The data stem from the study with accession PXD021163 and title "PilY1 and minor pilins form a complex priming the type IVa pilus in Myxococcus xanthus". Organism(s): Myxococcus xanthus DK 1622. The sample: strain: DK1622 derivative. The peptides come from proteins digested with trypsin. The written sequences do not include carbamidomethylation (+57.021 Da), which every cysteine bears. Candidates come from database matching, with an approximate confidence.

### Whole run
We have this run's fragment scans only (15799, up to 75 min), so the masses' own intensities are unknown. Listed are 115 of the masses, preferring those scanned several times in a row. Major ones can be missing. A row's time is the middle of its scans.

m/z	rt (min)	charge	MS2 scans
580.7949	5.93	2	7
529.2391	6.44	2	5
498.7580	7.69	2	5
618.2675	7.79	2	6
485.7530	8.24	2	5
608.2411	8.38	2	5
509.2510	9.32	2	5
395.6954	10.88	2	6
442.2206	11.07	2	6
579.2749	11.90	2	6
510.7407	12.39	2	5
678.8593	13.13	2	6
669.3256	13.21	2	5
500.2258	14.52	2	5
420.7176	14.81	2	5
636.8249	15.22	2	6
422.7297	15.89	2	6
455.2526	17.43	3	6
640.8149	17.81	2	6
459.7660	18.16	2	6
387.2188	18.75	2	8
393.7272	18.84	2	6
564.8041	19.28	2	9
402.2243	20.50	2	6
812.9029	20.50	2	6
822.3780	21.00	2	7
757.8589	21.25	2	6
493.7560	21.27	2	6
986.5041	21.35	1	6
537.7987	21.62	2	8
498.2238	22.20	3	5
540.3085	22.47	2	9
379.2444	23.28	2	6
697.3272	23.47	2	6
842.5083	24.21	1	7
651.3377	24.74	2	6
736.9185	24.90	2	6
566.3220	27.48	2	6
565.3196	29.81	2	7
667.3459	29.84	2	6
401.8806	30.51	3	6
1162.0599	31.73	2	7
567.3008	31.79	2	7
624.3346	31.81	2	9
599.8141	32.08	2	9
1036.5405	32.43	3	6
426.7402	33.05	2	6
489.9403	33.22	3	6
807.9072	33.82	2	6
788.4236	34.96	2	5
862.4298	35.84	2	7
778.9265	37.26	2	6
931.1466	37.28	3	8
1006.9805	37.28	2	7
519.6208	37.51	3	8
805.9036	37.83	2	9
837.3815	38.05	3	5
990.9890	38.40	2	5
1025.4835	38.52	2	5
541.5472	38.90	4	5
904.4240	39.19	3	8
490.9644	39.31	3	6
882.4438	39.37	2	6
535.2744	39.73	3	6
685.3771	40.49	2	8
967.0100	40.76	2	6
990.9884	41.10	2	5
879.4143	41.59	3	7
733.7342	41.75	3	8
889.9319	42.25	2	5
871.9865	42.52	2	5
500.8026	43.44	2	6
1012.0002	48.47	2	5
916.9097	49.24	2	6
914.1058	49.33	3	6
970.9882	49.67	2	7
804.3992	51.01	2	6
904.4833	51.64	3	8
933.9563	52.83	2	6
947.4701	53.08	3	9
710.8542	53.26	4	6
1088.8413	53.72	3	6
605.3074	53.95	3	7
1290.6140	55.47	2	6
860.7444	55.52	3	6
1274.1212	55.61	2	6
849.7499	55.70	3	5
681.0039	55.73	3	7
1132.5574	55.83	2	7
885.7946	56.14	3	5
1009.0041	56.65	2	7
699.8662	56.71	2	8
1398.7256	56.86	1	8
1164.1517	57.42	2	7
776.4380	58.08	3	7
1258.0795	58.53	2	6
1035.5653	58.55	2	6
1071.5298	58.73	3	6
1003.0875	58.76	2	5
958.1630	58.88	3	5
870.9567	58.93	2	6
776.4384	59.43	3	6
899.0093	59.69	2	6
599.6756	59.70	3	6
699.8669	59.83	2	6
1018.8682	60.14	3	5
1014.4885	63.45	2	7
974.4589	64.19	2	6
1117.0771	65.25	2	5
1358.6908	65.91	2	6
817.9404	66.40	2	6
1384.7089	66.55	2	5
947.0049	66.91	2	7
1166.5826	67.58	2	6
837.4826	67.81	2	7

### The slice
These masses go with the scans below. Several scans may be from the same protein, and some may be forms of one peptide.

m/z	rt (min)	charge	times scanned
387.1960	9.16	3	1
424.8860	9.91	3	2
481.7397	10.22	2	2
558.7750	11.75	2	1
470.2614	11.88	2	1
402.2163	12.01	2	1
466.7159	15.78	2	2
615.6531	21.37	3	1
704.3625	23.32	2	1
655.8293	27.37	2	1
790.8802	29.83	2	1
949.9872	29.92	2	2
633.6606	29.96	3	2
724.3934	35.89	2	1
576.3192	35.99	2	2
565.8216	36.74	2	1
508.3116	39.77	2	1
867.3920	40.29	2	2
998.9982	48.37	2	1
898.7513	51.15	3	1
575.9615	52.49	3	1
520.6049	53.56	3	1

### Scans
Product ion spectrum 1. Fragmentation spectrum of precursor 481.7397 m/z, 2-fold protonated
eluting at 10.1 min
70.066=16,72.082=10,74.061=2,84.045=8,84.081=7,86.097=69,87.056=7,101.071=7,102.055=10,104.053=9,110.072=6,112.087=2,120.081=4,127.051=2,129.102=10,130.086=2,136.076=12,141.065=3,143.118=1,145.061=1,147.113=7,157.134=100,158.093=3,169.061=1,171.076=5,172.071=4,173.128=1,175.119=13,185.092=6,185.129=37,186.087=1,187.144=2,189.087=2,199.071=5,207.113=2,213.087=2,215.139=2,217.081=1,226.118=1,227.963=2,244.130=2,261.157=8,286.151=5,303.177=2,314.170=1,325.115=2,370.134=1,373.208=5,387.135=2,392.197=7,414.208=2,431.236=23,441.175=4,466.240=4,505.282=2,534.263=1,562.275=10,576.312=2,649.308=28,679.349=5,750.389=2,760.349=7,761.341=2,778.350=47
Fragment annotation: {"imm. E-H2O": 84.05, "imm. L/I": 86.10, "imm. Q": 101.07, "imm. E": 102.06, "imm. M": 104.05, "imm. R-NH3": 112.09, "a2+": 157.13, "y1-NH3+": 158.09, "y1+": 175.12, "b2+": 185.13, "int(ES-CO)": 189.09, "int(ES-H2O)": 199.07, "int(ES)": 217.08, "y2-NH3+": 286.15, "y2+": 303.18, "b3+": 314.17, "y4-NH3+": 414.21, "y4+": 431.24, "y5+": 562.28, "y6+": 649.31, "y7+": 778.35}
Peptide candidates:
  AIESMGAQR | confident

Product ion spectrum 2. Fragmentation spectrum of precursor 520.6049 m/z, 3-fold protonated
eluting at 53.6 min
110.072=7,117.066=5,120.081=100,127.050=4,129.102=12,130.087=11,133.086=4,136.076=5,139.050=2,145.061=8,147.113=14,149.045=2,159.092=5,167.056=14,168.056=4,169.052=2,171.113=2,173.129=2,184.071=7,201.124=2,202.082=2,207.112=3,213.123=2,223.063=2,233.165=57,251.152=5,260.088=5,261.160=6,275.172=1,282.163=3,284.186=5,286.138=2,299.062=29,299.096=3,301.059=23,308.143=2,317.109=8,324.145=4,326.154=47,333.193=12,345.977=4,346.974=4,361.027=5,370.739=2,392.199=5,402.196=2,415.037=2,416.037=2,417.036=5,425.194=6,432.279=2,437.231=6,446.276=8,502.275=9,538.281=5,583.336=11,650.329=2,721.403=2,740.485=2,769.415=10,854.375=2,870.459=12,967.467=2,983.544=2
Fragment annotation: {"imm. H": 110.07, "int(GS-CO)": 117.07, "imm. F": 120.08, "int(GS-H2O)": 127.05, "y1-H2O+": 129.10, "y1-NH3+": 130.09, "int(GS)": 145.06, "y1+": 147.11, "imm. W": 159.09, "int(IG)": 171.11, "int(GSG-H2O)": 184.07, "int(GSG)": 202.08, "a2+": 233.17, "int(HL)": 251.15, "int(SGD)": 260.09, "b2+": 261.16, "int(GDL)": 286.14, "int(GSGD)": 317.11, "int(WH)": 324.15, "y2+": 333.19, "int(TWH)": 425.19, "int(WHL)": 437.23, "y3+": 446.28, "int(LTWH)": 538.28, "y4+": 583.34, "y11++": 650.33, "y5+": 769.42, "y6+": 870.46, "y7+": 983.54}
Peptide candidates:
  FIGSGDLTWHLWK | confident

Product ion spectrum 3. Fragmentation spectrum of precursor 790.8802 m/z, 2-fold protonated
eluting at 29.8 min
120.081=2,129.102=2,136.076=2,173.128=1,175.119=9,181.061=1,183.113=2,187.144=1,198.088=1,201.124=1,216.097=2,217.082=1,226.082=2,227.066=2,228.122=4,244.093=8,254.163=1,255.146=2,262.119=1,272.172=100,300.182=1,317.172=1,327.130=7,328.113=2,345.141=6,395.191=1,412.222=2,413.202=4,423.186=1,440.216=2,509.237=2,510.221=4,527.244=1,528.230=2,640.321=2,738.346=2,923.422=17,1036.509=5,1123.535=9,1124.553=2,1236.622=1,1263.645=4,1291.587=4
Fragment annotation: {"imm. Y": 136.08, "int(LS-CO)": 173.13, "y1+": 175.12, "int(LS-H2O)": 183.11, "int(LS)": 201.12, "a2+": 216.10, "int(DT)": 217.08, "b2-H2O+": 226.08, "b2-NH3+": 227.07, "b2+": 244.09, "y2-H2O+": 254.16, "y2-NH3+": 255.15, "y2+": 272.17, "b3-H2O+": 327.13, "b3-NH3+": 328.11, "b3+": 345.14, "b4-H2O+": 440.22, "b5-H2O+": 527.24, "b5-NH3+": 528.23, "y6+": 738.35, "y8+": 923.42, "y9+": 1036.51, "y10+": 1123.54, "y11+": 1236.62, "b12-H2O+": 1291.59}
Peptide candidates:
  QDTLSLGQSYTDPR | confident

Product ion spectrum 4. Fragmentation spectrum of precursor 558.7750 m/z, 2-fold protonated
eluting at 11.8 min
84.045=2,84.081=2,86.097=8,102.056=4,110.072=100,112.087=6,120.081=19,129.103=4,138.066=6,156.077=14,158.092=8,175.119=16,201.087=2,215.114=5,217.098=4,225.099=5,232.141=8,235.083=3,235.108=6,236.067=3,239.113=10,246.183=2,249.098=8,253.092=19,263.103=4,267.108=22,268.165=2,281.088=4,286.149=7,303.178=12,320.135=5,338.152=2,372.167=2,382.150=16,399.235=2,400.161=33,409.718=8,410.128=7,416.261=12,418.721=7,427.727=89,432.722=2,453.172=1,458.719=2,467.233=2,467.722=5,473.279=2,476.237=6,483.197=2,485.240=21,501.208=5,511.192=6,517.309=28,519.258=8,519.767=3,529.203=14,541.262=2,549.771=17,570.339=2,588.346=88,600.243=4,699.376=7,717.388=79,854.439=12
Fragment annotation: {"imm. E-H2O": 84.05, "imm. L/I": 86.10, "imm. E": 102.06, "imm. H": 110.07, "imm. R-NH3": 112.09, "imm. F": 120.08, "y1-NH3+": 158.09, "y1+": 175.12, "int(EA)": 201.09, "y2-NH3+": 215.11, "int(DH-CO)": 225.10, "y2+": 232.14, "a2+": 235.11, "int(HE-CO)": 239.11, "int(HE-H2O)": 249.10, "int(DH)": 253.09, "b2+": 263.10, "int(HE)": 267.11, "y3-NH3+": 286.15, "y3+": 303.18, "a3+": 372.17, "b3-H2O+": 382.15, "y4-NH3+": 399.24, "b3+": 400.16, "y4+": 416.26, "y8-H2O++": 418.72, "y8++": 427.73, "int(DHEA)": 453.17, "y9-H2O++": 476.24, "y9++": 485.24, "a4+": 501.21, "b4-H2O+": 511.19, "y5+": 517.31, "b4+": 529.20, "prec-H2O++": 549.77, "y6-H2O+": 570.34, "y6+": 588.35, "b5+": 600.24, "y7-H2O+": 699.38, "y7+": 717.39, "y8+": 854.44}
Peptide candidates:
  FDHEATLAGR | confident

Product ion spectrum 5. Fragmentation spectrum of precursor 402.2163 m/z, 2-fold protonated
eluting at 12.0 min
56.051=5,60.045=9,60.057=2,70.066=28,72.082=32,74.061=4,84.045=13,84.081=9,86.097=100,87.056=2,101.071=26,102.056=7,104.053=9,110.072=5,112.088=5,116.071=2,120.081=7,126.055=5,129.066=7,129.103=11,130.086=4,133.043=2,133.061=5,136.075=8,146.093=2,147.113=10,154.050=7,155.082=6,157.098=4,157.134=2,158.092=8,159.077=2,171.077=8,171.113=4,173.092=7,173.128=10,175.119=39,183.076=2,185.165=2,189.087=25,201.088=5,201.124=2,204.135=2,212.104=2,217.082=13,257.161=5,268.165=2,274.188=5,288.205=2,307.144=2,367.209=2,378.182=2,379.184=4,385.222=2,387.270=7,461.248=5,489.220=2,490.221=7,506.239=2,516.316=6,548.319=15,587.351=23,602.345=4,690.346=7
Fragment annotation: {"a1+": 60.05, "imm. V": 72.08, "imm. E-H2O": 84.05, "imm. L/I": 86.10, "imm. E": 102.06, "imm. R-NH3": 112.09, "y1-NH3+": 158.09, "int(EA-CO)": 173.09, "y1+": 175.12, "int(EA-H2O)": 183.08, "a2+": 189.09, "int(EA)": 201.09, "b2+": 217.08, "y2-NH3+": 257.16, "y2+": 274.19, "y3+": 387.27, "y4+": 516.32, "y5+": 587.35}
Peptide candidates:
  SEAELVR | confident

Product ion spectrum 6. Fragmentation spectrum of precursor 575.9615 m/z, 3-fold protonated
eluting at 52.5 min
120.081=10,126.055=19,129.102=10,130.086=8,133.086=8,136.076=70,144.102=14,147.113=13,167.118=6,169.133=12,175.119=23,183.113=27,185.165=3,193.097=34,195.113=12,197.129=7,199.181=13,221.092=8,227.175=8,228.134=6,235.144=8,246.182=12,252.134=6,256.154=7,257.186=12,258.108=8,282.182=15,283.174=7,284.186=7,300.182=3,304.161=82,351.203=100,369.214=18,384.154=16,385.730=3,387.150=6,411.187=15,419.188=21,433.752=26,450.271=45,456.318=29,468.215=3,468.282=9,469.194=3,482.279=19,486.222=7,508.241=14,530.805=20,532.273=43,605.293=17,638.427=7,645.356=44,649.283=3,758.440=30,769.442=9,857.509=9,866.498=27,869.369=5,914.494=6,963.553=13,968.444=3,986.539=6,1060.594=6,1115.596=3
Fragment annotation: {"imm. Y": 136.08, "y1+": 175.12, "a2+": 193.10, "b2+": 221.09, "y2+": 304.16, "b3+": 384.15, "int(QEE)": 387.15, "y3+": 419.19, "int(VQEE)": 486.22, "y4+": 532.27, "y5+": 645.36, "y6+": 758.44, "y7+": 857.51, "b7+": 869.37, "b8+": 968.44, "y9+": 1115.60}
Peptide candidates:
  GYYVQEEVLLLDER | confident

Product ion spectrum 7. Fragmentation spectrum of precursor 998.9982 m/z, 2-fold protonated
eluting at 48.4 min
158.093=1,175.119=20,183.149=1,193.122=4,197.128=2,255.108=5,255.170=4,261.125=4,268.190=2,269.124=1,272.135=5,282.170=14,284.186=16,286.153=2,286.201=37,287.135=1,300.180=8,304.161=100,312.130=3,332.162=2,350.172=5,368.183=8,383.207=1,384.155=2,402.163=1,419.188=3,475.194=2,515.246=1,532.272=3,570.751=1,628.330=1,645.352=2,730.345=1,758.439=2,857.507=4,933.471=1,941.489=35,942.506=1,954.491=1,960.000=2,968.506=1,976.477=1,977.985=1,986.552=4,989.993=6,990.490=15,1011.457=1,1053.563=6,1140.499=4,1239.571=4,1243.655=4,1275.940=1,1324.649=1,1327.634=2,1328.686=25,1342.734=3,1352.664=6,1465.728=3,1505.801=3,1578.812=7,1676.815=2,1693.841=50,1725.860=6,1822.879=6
Against scan 6, this peptide measures about 271.12 Da heavier. Recurring here: scan 6's y1+, y2+, y3+, y4+, y5+, y6+ and y7+. Shifted by that mass: scan 6's b7+ to 1140.50 (b9+ here), b8+ to 1239.57 (b10+ here).
Fragment annotation: {"y1-NH3+": 158.09, "y1+": 175.12, "b2-NH3+": 255.11, "b2+": 272.14, "y2-H2O+": 286.15, "y2-NH3+": 287.14, "y2+": 304.16, "b3-NH3+": 312.13, "int(GYY)": 384.16, "y3-NH3+": 402.16, "y3+": 419.19, "b4-NH3+": 475.19, "y4-NH3+": 515.25, "y4+": 532.27, "b9++": 570.75, "y5-NH3+": 628.33, "y5+": 645.35, "y6+": 758.44, "y7+": 857.51, "y15++": 941.49, "y8+": 986.55, "prec-H2O++": 989.99, "prec-NH3++": 990.49, "b8+": 1011.46, "b9+": 1140.50, "b10+": 1239.57, "y10+": 1243.66, "a11+": 1324.65, "y11+": 1342.73, "b11+": 1352.66, "b12+": 1465.73, "y12+": 1505.80, "b13+": 1578.81, "b14-NH3+": 1676.82, "b14+": 1693.84, "y14+": 1725.86, "b15+": 1822.88}
Peptide candidates:
  DRGYYVQEEVLLLDER | confident

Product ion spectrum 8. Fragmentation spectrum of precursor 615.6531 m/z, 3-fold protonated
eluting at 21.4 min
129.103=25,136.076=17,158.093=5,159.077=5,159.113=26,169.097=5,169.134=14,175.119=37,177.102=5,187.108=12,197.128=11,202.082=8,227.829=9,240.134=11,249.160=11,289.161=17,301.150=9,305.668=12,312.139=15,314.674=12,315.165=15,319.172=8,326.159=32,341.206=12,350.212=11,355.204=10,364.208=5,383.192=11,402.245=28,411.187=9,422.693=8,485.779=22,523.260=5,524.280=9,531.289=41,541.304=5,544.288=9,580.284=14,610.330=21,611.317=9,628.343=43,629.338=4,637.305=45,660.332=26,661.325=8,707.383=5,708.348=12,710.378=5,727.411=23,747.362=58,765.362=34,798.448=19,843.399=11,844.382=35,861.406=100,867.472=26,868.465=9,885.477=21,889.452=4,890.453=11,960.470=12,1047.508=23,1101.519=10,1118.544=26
Fragment annotation: {"y1-NH3+": 158.09, "int(AS)": 159.08, "int(SV-CO)": 159.11, "int(SV-H2O)": 169.10, "y1+": 175.12, "int(SV)": 187.11, "int(NS)": 202.08, "y2+": 289.16, "int(NSV)": 301.15, "b6-H2O++": 305.67, "b6++": 314.67, "b7-H2O++": 355.20, "b7++": 364.21, "y3+": 402.25, "y7-NH3++": 422.69, "b5-NH3+": 524.28, "y4+": 531.29, "b5+": 541.30, "b6-H2O+": 610.33, "b6-NH3+": 611.32, "b6+": 628.34, "y5+": 660.33, "b7-NH3+": 710.38, "b7+": 727.41, "y6+": 747.36, "b8+": 798.45, "y7-H2O+": 843.40, "y7-NH3+": 844.38, "y7+": 861.41, "b9-H2O+": 867.47, "b9+": 885.48, "y8+": 960.47, "y9+": 1047.51, "y10-NH3+": 1101.52, "y10+": 1118.54}
Peptide candidates:
  KNLANSVASVNSEEINR | confident

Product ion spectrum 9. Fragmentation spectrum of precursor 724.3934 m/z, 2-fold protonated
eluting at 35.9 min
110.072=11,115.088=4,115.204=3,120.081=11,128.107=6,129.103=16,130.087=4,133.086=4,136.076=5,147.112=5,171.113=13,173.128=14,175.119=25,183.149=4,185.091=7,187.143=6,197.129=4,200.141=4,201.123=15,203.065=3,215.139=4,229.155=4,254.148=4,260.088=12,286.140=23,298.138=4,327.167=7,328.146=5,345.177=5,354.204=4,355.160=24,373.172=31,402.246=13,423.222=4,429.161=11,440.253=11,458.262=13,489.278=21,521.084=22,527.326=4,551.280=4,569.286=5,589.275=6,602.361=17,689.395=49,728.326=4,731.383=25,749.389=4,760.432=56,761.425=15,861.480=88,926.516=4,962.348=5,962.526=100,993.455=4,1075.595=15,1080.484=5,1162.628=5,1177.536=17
Fragment annotation: {"b2+": 171.11, "int(SL-CO)": 173.13, "y1+": 175.12, "int(LT-CO)": 187.14, "int(LT-H2O)": 197.13, "int(SL)": 201.12, "int(DS)": 203.07, "int(LT)": 215.14, "int(GDS)": 260.09, "b3+": 286.14, "a4+": 345.18, "b4-H2O+": 355.16, "b4+": 373.17, "y4+": 402.25, "y5+": 489.28, "y6+": 602.36, "y7+": 689.40, "y8+": 760.43, "y9+": 861.48, "y10+": 962.53}
Peptide candidates:
  LGDSLTTASLSGAVR | confident

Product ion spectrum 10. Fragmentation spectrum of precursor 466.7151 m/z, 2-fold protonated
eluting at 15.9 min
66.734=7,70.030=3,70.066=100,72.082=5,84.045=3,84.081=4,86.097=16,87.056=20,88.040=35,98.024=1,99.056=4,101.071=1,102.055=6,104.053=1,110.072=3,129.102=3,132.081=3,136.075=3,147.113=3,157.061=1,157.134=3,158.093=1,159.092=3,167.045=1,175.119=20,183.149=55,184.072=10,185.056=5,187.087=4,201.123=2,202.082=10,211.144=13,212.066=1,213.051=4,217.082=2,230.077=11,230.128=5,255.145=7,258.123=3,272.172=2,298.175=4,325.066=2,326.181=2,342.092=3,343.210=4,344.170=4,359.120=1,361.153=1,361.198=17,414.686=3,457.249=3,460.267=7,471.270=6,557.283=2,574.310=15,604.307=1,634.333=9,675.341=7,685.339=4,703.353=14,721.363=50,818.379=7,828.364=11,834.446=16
Fragment annotation: {"imm. V": 72.08, "imm. E-H2O": 84.05, "a1+": 87.06, "imm. D": 88.04, "imm. E": 102.06, "y1-NH3+": 158.09, "imm. W": 159.09, "y1+": 175.12, "a2+": 202.08, "b2-H2O+": 212.07, "b2-NH3+": 213.05, "b2+": 230.08, "b3-NH3+": 342.09, "y2-NH3+": 344.17, "b3+": 359.12, "y2+": 361.20, "y3+": 460.27, "y4-NH3+": 557.28, "y4+": 574.31, "y5-H2O+": 685.34, "y5+": 703.35, "y6+": 818.38}
Peptide candidates:
  NDENVWR | confident

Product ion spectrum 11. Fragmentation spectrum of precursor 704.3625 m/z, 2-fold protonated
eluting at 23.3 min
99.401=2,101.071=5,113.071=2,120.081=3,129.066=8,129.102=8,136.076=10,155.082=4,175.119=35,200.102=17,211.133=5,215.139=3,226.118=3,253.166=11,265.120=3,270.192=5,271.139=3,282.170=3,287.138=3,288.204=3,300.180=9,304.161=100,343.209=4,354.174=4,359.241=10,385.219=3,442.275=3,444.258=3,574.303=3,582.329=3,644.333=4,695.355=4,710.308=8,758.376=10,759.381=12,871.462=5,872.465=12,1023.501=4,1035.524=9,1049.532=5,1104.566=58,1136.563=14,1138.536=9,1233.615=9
Fragment annotation: {"int(GA-CO)": 101.07, "int(GA)": 129.07, "imm. Y": 136.08, "y1+": 175.12, "int(TL)": 215.14, "b2-NH3+": 253.17, "b2+": 270.19, "y2-NH3+": 287.14, "y2+": 304.16, "b3+": 385.22, "b5-NH3+": 582.33, "prec-H2O++": 695.36, "y6+": 710.31, "y9+": 1023.50, "b10+": 1104.57, "y10+": 1138.54, "b11+": 1233.62}
Peptide candidates:
  LRDTLVGAYDER | probable

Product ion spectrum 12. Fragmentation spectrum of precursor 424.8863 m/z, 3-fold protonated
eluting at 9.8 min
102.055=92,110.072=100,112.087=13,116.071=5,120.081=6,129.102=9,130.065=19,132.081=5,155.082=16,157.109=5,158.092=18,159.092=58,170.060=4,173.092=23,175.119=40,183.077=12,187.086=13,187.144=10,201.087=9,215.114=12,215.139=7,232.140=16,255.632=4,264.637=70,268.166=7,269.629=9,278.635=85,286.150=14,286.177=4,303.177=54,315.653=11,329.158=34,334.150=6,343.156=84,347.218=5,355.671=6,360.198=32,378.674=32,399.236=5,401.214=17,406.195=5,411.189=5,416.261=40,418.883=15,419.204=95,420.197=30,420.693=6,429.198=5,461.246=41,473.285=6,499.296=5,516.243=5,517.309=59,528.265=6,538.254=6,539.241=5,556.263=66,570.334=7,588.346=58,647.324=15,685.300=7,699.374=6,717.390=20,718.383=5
Compared with scan 4, this peptide measures about 156.10 Da heavier. Recurring here: that scan's y1+, y2+, y3+, y4+, y5+, y6+ and y7+. Moved by the same mass: scan 4's b2+ to 419.20 (b3+ here), b3+ to 556.26 (b4+ here), b4+ to 685.30 (b5+ here).
Fragment annotation: {"imm. E": 102.06, "imm. H": 110.07, "imm. R-NH3": 112.09, "imm. F": 120.08, "int(AT-H2O)": 155.08, "y1-H2O+": 157.11, "y1-NH3+": 158.09, "int(AT)": 173.09, "y1+": 175.12, "int(EA-H2O)": 183.08, "int(TL-CO)": 187.14, "int(EA)": 201.09, "y2-NH3+": 215.11, "int(TL)": 215.14, "y2+": 232.14, "int(ATL-H2O)": 268.17, "b4-H2O++": 269.63, "b4++": 278.64, "y3-NH3+": 286.15, "int(ATL)": 286.18, "y3+": 303.18, "b5-H2O++": 334.15, "b5++": 343.16, "b6++": 378.67, "y4-NH3+": 399.24, "y4+": 416.26, "prec-H2O+++": 418.88, "b3+": 419.20, "b7-H2O++": 420.20, "b7++": 429.20, "y5-H2O+": 499.30, "y5+": 517.31, "a4+": 528.27, "b4-H2O+": 538.25, "b4-NH3+": 539.24, "b4+": 556.26, "y6-H2O+": 570.33, "y6+": 588.35, "b5+": 685.30, "y7-H2O+": 699.37, "y7+": 717.39}
Peptide candidates:
  RFDHEATLAGR | confident

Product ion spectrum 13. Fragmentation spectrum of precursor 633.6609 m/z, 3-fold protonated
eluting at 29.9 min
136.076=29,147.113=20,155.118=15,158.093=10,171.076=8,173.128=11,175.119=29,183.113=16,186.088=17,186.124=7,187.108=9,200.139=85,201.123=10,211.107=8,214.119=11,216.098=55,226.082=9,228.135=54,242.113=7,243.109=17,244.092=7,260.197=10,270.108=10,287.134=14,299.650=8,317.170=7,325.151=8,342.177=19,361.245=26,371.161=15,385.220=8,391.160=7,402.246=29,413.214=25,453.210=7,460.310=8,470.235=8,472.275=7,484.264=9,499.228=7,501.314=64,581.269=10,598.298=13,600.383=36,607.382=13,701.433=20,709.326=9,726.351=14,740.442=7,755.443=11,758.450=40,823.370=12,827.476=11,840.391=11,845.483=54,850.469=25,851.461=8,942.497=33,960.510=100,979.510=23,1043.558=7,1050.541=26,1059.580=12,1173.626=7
Fragment annotation: {"y1-NH3+": 158.09, "int(TV-CO)": 173.13, "y1+": 175.12, "int(TV-H2O)": 183.11, "int(NA)": 186.09, "int(NV-CO)": 186.12, "a2+": 200.14, "int(TV)": 201.12, "b2-NH3+": 211.11, "int(NV)": 214.12, "b2+": 228.14, "int(QN)": 243.11, "b3-NH3+": 325.15, "b3+": 342.18, "y3-NH3+": 385.22, "y3+": 402.25, "b4+": 413.21, "b5-NH3+": 453.21, "b5+": 470.24, "y4+": 501.31, "b6-NH3+": 581.27, "b6+": 598.30, "y5+": 600.38, "y6+": 701.43, "b7-NH3+": 709.33, "b7+": 726.35, "y7-H2O+": 740.44, "y7+": 758.45, "b8-NH3+": 823.37, "y8-H2O+": 827.48, "b8+": 840.39, "y8+": 845.48, "y9-H2O+": 942.50, "y9+": 960.51, "y10+": 1059.58, "y11+": 1173.63}
Peptide candidates:
  NLNAGQQNVDSGTVVNLR | confident
Probable co-eluting peptide: TNAENEFVTIK, charge 2, m/z 633.32; its peaks: y1+ 147.11, b2+ 216.10, y2+ 260.20, b3+ 287.13, y3+ 361.25, y4+ 460.31, y5+ 607.38, y7+ 850.47, y8+ 979.51, y9+ 1050.54

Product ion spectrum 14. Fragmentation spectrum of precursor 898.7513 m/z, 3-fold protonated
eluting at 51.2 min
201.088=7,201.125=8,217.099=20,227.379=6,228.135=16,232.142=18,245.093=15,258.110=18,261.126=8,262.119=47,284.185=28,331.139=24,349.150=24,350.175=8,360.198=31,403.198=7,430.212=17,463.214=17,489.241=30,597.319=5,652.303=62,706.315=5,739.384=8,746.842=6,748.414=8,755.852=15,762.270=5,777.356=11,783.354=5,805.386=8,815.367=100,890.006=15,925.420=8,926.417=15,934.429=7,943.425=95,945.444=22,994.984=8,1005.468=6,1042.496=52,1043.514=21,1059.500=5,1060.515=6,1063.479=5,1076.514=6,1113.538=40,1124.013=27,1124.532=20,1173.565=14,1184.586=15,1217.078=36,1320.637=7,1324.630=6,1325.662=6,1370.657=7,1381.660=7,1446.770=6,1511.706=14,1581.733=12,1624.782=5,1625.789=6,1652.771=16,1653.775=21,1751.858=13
Fragment annotation: {"int(EA)": 201.09, "int(VQ)": 228.14, "y2+": 232.14, "b2-NH3+": 245.09, "int(EQ)": 258.11, "b2+": 262.12, "b3-H2O+": 331.14, "b3+": 349.15, "y3+": 360.20, "b4-H2O+": 430.21, "y7-H2O++": 463.21, "y4+": 489.24, "y5+": 652.30, "b6+": 706.32, "b13-H2O++": 746.84, "b13++": 755.85, "b7+": 805.39, "y6+": 815.37, "y7-H2O+": 925.42, "y7-NH3+": 926.42, "y7+": 943.43, "y16++": 945.44, "y17++": 994.98, "y8+": 1042.50, "y18++": 1059.50, "b9+": 1076.51, "y9+": 1113.54, "y19++": 1124.01, "y20++": 1173.57, "y10+": 1184.59, "y21++": 1217.08, "b11+": 1324.63, "y12+": 1370.66, "b12+": 1381.66, "b14+": 1581.73, "a15+": 1624.78, "a15+ isotope": 1625.79, "b15+": 1652.77, "b15+ isotope": 1653.78, "b16+": 1751.86}
Peptide candidates:
  FNSVEEVRDTFGEAAVQYYEQGR | confident

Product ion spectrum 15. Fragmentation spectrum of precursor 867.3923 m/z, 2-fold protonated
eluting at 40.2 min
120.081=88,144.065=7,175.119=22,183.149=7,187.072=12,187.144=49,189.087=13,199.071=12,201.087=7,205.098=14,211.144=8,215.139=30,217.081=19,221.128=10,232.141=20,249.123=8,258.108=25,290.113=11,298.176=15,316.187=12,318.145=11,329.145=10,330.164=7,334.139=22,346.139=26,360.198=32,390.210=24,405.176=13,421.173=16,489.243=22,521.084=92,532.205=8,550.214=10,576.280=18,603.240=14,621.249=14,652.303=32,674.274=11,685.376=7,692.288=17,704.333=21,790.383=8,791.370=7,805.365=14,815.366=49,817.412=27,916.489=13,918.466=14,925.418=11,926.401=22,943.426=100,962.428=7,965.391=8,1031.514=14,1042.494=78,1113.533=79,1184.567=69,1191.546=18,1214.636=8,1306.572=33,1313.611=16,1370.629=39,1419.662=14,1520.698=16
Against scan 14, this peptide measures about 960.46 Da lighter. Recurring here: that scan's y4+, y5+, y6+, y7+, y8+, y9+, y10+ and y12+.
Fragment annotation: {"imm. F": 120.08, "y1+": 175.12, "int(GE)": 187.07, "a2+": 189.09, "b2-H2O+": 199.07, "int(EA)": 201.09, "int(FG)": 205.10, "b2+": 217.08, "int(TF-CO)": 221.13, "y2+": 232.14, "int(TF)": 249.12, "int(EQ)": 258.11, "int(GEAA)": 329.15, "int(FGE)": 334.14, "b3-H2O+": 346.14, "y3+": 360.20, "int(FGEA)": 405.18, "b4+": 421.17, "y4+": 489.24, "b5-H2O+": 532.21, "b5+": 550.21, "b6-H2O+": 603.24, "b6+": 621.25, "y5+": 652.30, "b7-H2O+": 674.27, "b7+": 692.29, "y6+": 815.37, "y7-H2O+": 925.42, "y7-NH3+": 926.40, "y7+": 943.43, "y8+": 1042.49, "y9+": 1113.53, "y10+": 1184.57, "y11+": 1313.61, "y12+": 1370.63}
Peptide candidates:
  DTFGEAAVQYYEQGR | confident

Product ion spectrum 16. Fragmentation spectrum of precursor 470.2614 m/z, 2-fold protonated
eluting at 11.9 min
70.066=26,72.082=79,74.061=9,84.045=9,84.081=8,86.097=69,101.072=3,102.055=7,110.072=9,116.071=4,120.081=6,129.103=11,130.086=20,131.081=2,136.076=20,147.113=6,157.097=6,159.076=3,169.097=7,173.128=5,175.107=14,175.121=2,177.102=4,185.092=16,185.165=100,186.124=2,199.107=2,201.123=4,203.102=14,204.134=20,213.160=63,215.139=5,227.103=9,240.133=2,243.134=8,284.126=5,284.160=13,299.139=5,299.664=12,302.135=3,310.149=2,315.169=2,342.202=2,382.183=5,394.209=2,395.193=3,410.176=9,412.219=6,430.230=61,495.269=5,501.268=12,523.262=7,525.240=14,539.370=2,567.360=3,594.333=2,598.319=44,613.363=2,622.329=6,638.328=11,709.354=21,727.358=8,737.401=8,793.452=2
Fragment annotation: {"imm. P": 70.07, "imm. V": 72.08, "imm. E-H2O": 84.05, "imm. K-NH3": 84.08, "imm. L/I": 86.10, "imm. E": 102.06, "y1-H2O+": 129.10, "y1-NH3+": 130.09, "y1+": 147.11, "int(PA)": 169.10, "a2+": 185.17, "y2-H2O+": 186.12, "int(EP-CO)": 199.11, "y2+": 204.13, "b2+": 213.16, "int(LE-CO)": 215.14, "int(EP)": 227.10, "int(LE)": 243.13, "int(PEG)": 284.13, "y6++": 299.66, "y3-H2O+": 315.17, "b3+": 342.20, "int(EPAP)": 395.19, "y4-H2O+": 412.22, "y4+": 430.23, "y5+": 501.27, "y6+": 598.32, "y7-H2O+": 709.35, "y7+": 727.36}
Peptide candidates:
  VLEPAPEGK | confident

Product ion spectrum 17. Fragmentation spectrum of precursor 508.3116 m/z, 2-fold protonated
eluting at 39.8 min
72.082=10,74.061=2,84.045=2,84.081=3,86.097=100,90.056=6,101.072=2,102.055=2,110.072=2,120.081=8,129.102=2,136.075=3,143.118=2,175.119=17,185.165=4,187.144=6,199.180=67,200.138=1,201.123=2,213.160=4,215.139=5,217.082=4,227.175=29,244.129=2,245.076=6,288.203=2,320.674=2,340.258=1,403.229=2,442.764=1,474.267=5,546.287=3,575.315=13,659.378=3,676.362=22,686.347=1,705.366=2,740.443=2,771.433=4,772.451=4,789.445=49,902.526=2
Fragment annotation: {"imm. T": 74.06, "imm. L/I": 86.10, "y1+": 175.12, "int(LT-CO)": 187.14, "a2+": 199.18, "int(LT)": 215.14, "b2+": 227.18, "b3+": 340.26, "y3+": 403.23, "y8-H2O++": 442.76, "y4+": 474.27, "y5+": 575.32, "y6+": 676.36, "y7-H2O+": 771.43, "y7+": 789.45, "y8+": 902.53}
Peptide candidates:
  LILTTALDR | confident

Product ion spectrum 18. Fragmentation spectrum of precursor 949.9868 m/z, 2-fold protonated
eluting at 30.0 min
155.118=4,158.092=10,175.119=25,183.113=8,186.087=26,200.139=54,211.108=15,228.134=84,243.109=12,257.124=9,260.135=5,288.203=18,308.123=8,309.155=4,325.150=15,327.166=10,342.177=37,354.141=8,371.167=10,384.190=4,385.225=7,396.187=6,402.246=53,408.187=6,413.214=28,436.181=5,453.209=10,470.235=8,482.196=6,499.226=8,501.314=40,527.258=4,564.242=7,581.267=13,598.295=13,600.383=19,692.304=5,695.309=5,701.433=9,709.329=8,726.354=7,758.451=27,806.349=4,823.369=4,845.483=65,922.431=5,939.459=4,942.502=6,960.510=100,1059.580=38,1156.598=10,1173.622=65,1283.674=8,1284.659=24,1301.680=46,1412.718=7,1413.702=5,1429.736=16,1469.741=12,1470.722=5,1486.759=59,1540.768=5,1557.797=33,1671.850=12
Same neutral mass as scan 13, in a different charge state and at about the same time. Recurring here: that scan's y4+, y5+, y6+, y7+, y8+, y9+, y10+ and y11+.
Fragment annotation: {"y1-NH3+": 158.09, "y1+": 175.12, "int(NA)": 186.09, "a2+": 200.14, "b2-NH3+": 211.11, "b2+": 228.13, "int(QN)": 243.11, "int(QQ)": 257.12, "y2+": 288.20, "b3-NH3+": 325.15, "b3+": 342.18, "int(QQN)": 371.17, "b4-NH3+": 396.19, "y3+": 402.25, "b4+": 413.21, "b5-NH3+": 453.21, "b5+": 470.24, "y4+": 501.31, "b6-NH3+": 581.27, "b6+": 598.30, "y5+": 600.38, "y6+": 701.43, "b7-NH3+": 709.33, "b7+": 726.35, "y7+": 758.45, "b8-NH3+": 823.37, "y8+": 845.48, "b9-NH3+": 922.43, "b9+": 939.46, "y9-H2O+": 942.50, "y9+": 960.51, "y10+": 1059.58, "y11-NH3+": 1156.60, "y11+": 1173.62, "y12-H2O+": 1283.67, "y12-NH3+": 1284.66, "y12+": 1301.68, "y13-NH3+": 1412.72, "y13+": 1429.74, "y14-NH3+": 1469.74, "y14+": 1486.76, "y15-NH3+": 1540.77, "y15+": 1557.80, "y16+": 1671.85}
Peptide candidates:
  NLNAGQQNVDSGTVVNLR | confident

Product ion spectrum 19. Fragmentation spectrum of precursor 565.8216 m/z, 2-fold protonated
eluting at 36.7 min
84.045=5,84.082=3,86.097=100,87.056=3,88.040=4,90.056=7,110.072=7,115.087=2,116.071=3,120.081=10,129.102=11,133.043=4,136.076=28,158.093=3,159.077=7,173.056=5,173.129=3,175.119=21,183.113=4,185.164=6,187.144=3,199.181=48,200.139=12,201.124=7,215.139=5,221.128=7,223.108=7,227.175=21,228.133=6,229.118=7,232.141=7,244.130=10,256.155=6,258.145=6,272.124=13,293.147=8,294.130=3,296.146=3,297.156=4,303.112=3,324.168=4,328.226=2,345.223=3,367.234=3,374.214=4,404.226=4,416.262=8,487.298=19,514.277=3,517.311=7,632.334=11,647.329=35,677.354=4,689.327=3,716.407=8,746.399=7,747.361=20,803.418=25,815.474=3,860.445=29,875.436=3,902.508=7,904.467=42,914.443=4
Fragment annotation: {"imm. L/I": 86.10, "imm. C(cam)": 133.04, "y1-NH3+": 158.09, "int(TG)": 159.08, "y1+": 175.12, "int(LT-CO)": 187.14, "a2+": 199.18, "int(LT)": 215.14, "b2+": 227.18, "y2+": 232.14, "int(TGV)": 258.15, "int(CAA)": 303.11, "y6++": 324.17, "b3+": 328.23, "y3+": 345.22, "b4-H2O+": 367.23, "y4+": 416.26, "y5+": 487.30, "y6+": 647.33, "y7+": 746.40, "y8+": 803.42, "y9+": 904.47}
Peptide candidates:
  LLTGVCAALGR | confident

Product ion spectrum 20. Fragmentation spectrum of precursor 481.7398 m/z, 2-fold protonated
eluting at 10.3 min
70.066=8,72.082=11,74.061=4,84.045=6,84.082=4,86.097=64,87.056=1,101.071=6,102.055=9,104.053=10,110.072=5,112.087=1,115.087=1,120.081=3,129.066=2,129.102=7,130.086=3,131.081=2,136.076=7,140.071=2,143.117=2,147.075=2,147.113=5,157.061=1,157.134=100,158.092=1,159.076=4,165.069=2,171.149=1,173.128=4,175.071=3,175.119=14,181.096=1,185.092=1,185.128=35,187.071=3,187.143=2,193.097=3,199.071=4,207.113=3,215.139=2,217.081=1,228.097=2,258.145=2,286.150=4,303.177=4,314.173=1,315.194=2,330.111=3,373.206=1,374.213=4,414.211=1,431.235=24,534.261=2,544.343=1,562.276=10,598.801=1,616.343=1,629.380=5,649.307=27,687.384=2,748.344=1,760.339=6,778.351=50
The same precursor as scan 1 and at about the same time. Recurring here: scan 1's b2+, b3+, y1+, y2+, y4+, y5+, y6+ and y7+.
Fragment annotation: {"imm. E-H2O": 84.05, "imm. L/I": 86.10, "imm. Q": 101.07, "imm. E": 102.06, "imm. M": 104.05, "imm. R-NH3": 112.09, "int(GA)": 129.07, "a2+": 157.13, "y1-NH3+": 158.09, "y1+": 175.12, "b2+": 185.13, "int(ES-H2O)": 199.07, "int(ES)": 217.08, "y2-NH3+": 286.15, "y2+": 303.18, "b3+": 314.17, "y3+": 374.21, "y4-NH3+": 414.21, "y4+": 431.24, "y5+": 562.28, "y6+": 649.31, "y7-H2O+": 760.34, "y7+": 778.35}
Peptide candidates:
  AIESMGAQR | confident

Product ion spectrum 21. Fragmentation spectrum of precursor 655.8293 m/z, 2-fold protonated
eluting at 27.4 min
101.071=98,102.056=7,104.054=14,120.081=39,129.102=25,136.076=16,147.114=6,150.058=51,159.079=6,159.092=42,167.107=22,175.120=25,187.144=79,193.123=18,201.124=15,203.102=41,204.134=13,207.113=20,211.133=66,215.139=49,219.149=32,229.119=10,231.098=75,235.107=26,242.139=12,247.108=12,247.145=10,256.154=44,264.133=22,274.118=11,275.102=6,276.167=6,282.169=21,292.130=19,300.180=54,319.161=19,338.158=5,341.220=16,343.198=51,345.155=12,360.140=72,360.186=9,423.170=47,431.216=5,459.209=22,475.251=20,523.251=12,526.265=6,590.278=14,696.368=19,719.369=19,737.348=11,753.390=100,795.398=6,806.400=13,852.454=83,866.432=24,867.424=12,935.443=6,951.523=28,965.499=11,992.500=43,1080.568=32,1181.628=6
Fragment annotation: {"imm. E": 102.06, "imm. Y": 136.08, "y1+": 175.12, "a2+": 203.10, "b2+": 231.10, "y2+": 276.17, "b3+": 360.14, "a4+": 431.22, "b4+": 459.21, "y4+": 526.27, "y6+": 696.37, "y7+": 753.39, "y8+": 852.45, "y9+": 951.52, "y10+": 1080.57}
Peptide candidates:
  TEEVVGGLSYTR | probable

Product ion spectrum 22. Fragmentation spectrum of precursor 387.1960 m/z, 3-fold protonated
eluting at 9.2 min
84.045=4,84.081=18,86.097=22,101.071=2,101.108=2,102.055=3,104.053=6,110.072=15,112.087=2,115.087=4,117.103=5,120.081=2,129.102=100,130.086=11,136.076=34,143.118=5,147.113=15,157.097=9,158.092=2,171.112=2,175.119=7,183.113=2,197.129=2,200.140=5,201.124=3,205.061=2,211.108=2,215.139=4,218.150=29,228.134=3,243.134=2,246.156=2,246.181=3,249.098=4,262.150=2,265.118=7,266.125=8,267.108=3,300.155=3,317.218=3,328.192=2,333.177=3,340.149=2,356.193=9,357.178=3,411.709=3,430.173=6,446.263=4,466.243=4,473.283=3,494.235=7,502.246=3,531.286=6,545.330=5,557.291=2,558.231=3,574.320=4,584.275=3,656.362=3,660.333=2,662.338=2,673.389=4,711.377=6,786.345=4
Fragment annotation: {"imm. E-H2O": 84.05, "imm. K-NH3": 84.08, "imm. L/I": 86.10, "imm. Q": 101.07, "imm. K": 101.11, "imm. E": 102.06, "imm. H": 110.07, "a2+": 129.10, "y1-NH3+": 130.09, "imm. Y": 136.08, "y1+": 147.11, "b2+": 157.10, "y2-H2O+": 200.14, "y2-NH3+": 201.12, "y2+": 218.15, "int(EH-H2O)": 249.10, "int(HQ)": 266.13, "int(EH)": 267.11, "int(IDA)": 300.16, "y3+": 333.18, "y6++": 356.19, "int(QID)": 357.18, "y7-H2O++": 411.71, "int(YEH)": 430.17, "y4+": 446.26, "int(HQID)": 494.24, "y8++": 502.25, "y5-NH3+": 557.29, "int(YEHQ)": 558.23, "y5+": 574.32, "y6+": 711.38}
Peptide candidates:
  GVYEHQIDAK | confident

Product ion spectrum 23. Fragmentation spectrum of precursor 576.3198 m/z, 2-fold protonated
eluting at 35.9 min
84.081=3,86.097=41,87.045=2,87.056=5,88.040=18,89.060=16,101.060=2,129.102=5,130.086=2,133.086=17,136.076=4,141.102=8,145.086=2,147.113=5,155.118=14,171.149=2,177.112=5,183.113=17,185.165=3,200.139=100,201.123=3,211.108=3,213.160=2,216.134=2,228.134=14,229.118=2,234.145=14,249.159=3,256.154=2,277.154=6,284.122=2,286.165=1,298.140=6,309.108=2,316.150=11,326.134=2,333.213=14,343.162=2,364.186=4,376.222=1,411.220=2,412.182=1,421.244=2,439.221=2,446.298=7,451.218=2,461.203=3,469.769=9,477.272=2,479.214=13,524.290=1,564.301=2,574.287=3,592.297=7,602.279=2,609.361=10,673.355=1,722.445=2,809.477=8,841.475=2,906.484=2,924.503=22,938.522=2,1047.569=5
Fragment annotation: {"imm. K-NH3": 84.08, "imm. L/I": 86.10, "a1+": 87.06, "imm. D": 88.04, "y1-H2O+": 129.10, "y1-NH3+": 130.09, "imm. Y": 136.08, "y1+": 147.11, "int(SI-H2O)": 183.11, "int(IV-CO)": 185.17, "a2+": 200.14, "int(SI)": 201.12, "b2-NH3+": 211.11, "int(IV)": 213.16, "y2-H2O+": 216.13, "b2+": 228.13, "int(ID)": 229.12, "y2+": 234.15, "int(IY-CO)": 249.16, "int(IY)": 277.15, "int(IDS-H2O)": 298.14, "int(IDS)": 316.15, "b3-NH3+": 326.13, "y3+": 333.21, "b3+": 343.16, "int(SIY)": 364.19, "int(YIV)": 376.22, "b4-H2O+": 412.18, "y4+": 446.30, "int(SIYI)": 477.27, "int(DSIY)": 479.21, "y5+": 609.36, "y6+": 722.45, "y7+": 809.48, "y8+": 924.50}
Peptide candidates:
  NIDSIYIVSK | confident

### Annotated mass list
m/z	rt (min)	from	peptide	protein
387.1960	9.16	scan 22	GVYEHQIDAK	mraZ
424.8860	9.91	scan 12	RFDHEATLAGR	TonB-dependent receptor (Q1D365)
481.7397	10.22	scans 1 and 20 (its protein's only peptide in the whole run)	AIESMGAQR	N-acetyltransferase domain-containing protein (Q1D5Z4) (rests on one peptide)
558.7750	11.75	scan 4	FDHEATLAGR	TonB-dependent receptor (Q1D365)
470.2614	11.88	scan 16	VLEPAPEGK	Bacterial surface antigen (D15) domain-containing protein (Q1CZJ8)
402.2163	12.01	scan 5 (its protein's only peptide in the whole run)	SEAELVR	Non-ribosomal peptide synthase/polyketide synthase Ta1 (Q1D5F8) (rests on one peptide)
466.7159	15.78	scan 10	NDENVWR	TonB-dependent receptor (Q1D365)
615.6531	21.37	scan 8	KNLANSVASVNSEEINR	TonB-dependent receptor (Q1D365)
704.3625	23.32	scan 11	LRDTLVGAYDER	mraZ
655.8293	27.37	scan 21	TEEVVGGLSYTR	Bacterial surface antigen (D15) domain-containing protein (Q1CZJ8)
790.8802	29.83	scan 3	QDTLSLGQSYTDPR	Bacterial surface antigen (D15) domain-containing protein (Q1CZJ8)
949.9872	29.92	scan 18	NLNAGQQNVDSGTVVNLR	TonB-dependent receptor (Q1D365)
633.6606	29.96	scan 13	NLNAGQQNVDSGTVVNLR	TonB-dependent receptor (Q1D365)
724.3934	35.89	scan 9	LGDSLTTASLSGAVR	Bacterial surface antigen (D15) domain-containing protein (Q1CZJ8)
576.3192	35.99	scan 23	NIDSIYIVSK	TonB-dependent receptor (Q1D365)
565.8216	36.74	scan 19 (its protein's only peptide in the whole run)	LLTGVCAALGR	PspC domain protein (Q1CYF9) (rests on one peptide)
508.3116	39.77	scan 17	LILTTALDR	mraZ
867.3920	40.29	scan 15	DTFGEAAVQYYEQGR	TonB-dependent receptor (Q1D365)
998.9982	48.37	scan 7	DRGYYVQEEVLLLDER	TonB-dependent receptor (Q1D365)
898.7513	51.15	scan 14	FNSVEEVRDTFGEAAVQYYEQGR	TonB-dependent receptor (Q1D365)
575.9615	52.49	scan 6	GYYVQEEVLLLDER	TonB-dependent receptor (Q1D365)
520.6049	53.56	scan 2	FIGSGDLTWHLWK	TonB-dependent receptor (Q1D365)

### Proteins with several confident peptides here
- Scans 2, 4, 6, 7, 8, 10, 12, 13, 14, 15, 18 and 23: 11 peptides of TonB-dependent receptor (MXAN_4746, Q1D365). These scans cover residues 98-114, 267-300, 424-443, 526-553 and 561-576 of its 956 residues.
- Scans 3, 9, 16 and 21: 4 peptides of Bacterial surface antigen (D15) domain-containing protein (MXAN_6040, Q1CZJ8). These scans cover residues 68-76, 209-222, 303-314 and 427-441 of its 605 residues.
- Scans 11, 17 and 22: 3 peptides of Transcriptional regulator MraZ (mraZ, Q1D0S0). These scans cover residues 4-13 and 22-42 of its 150 residues.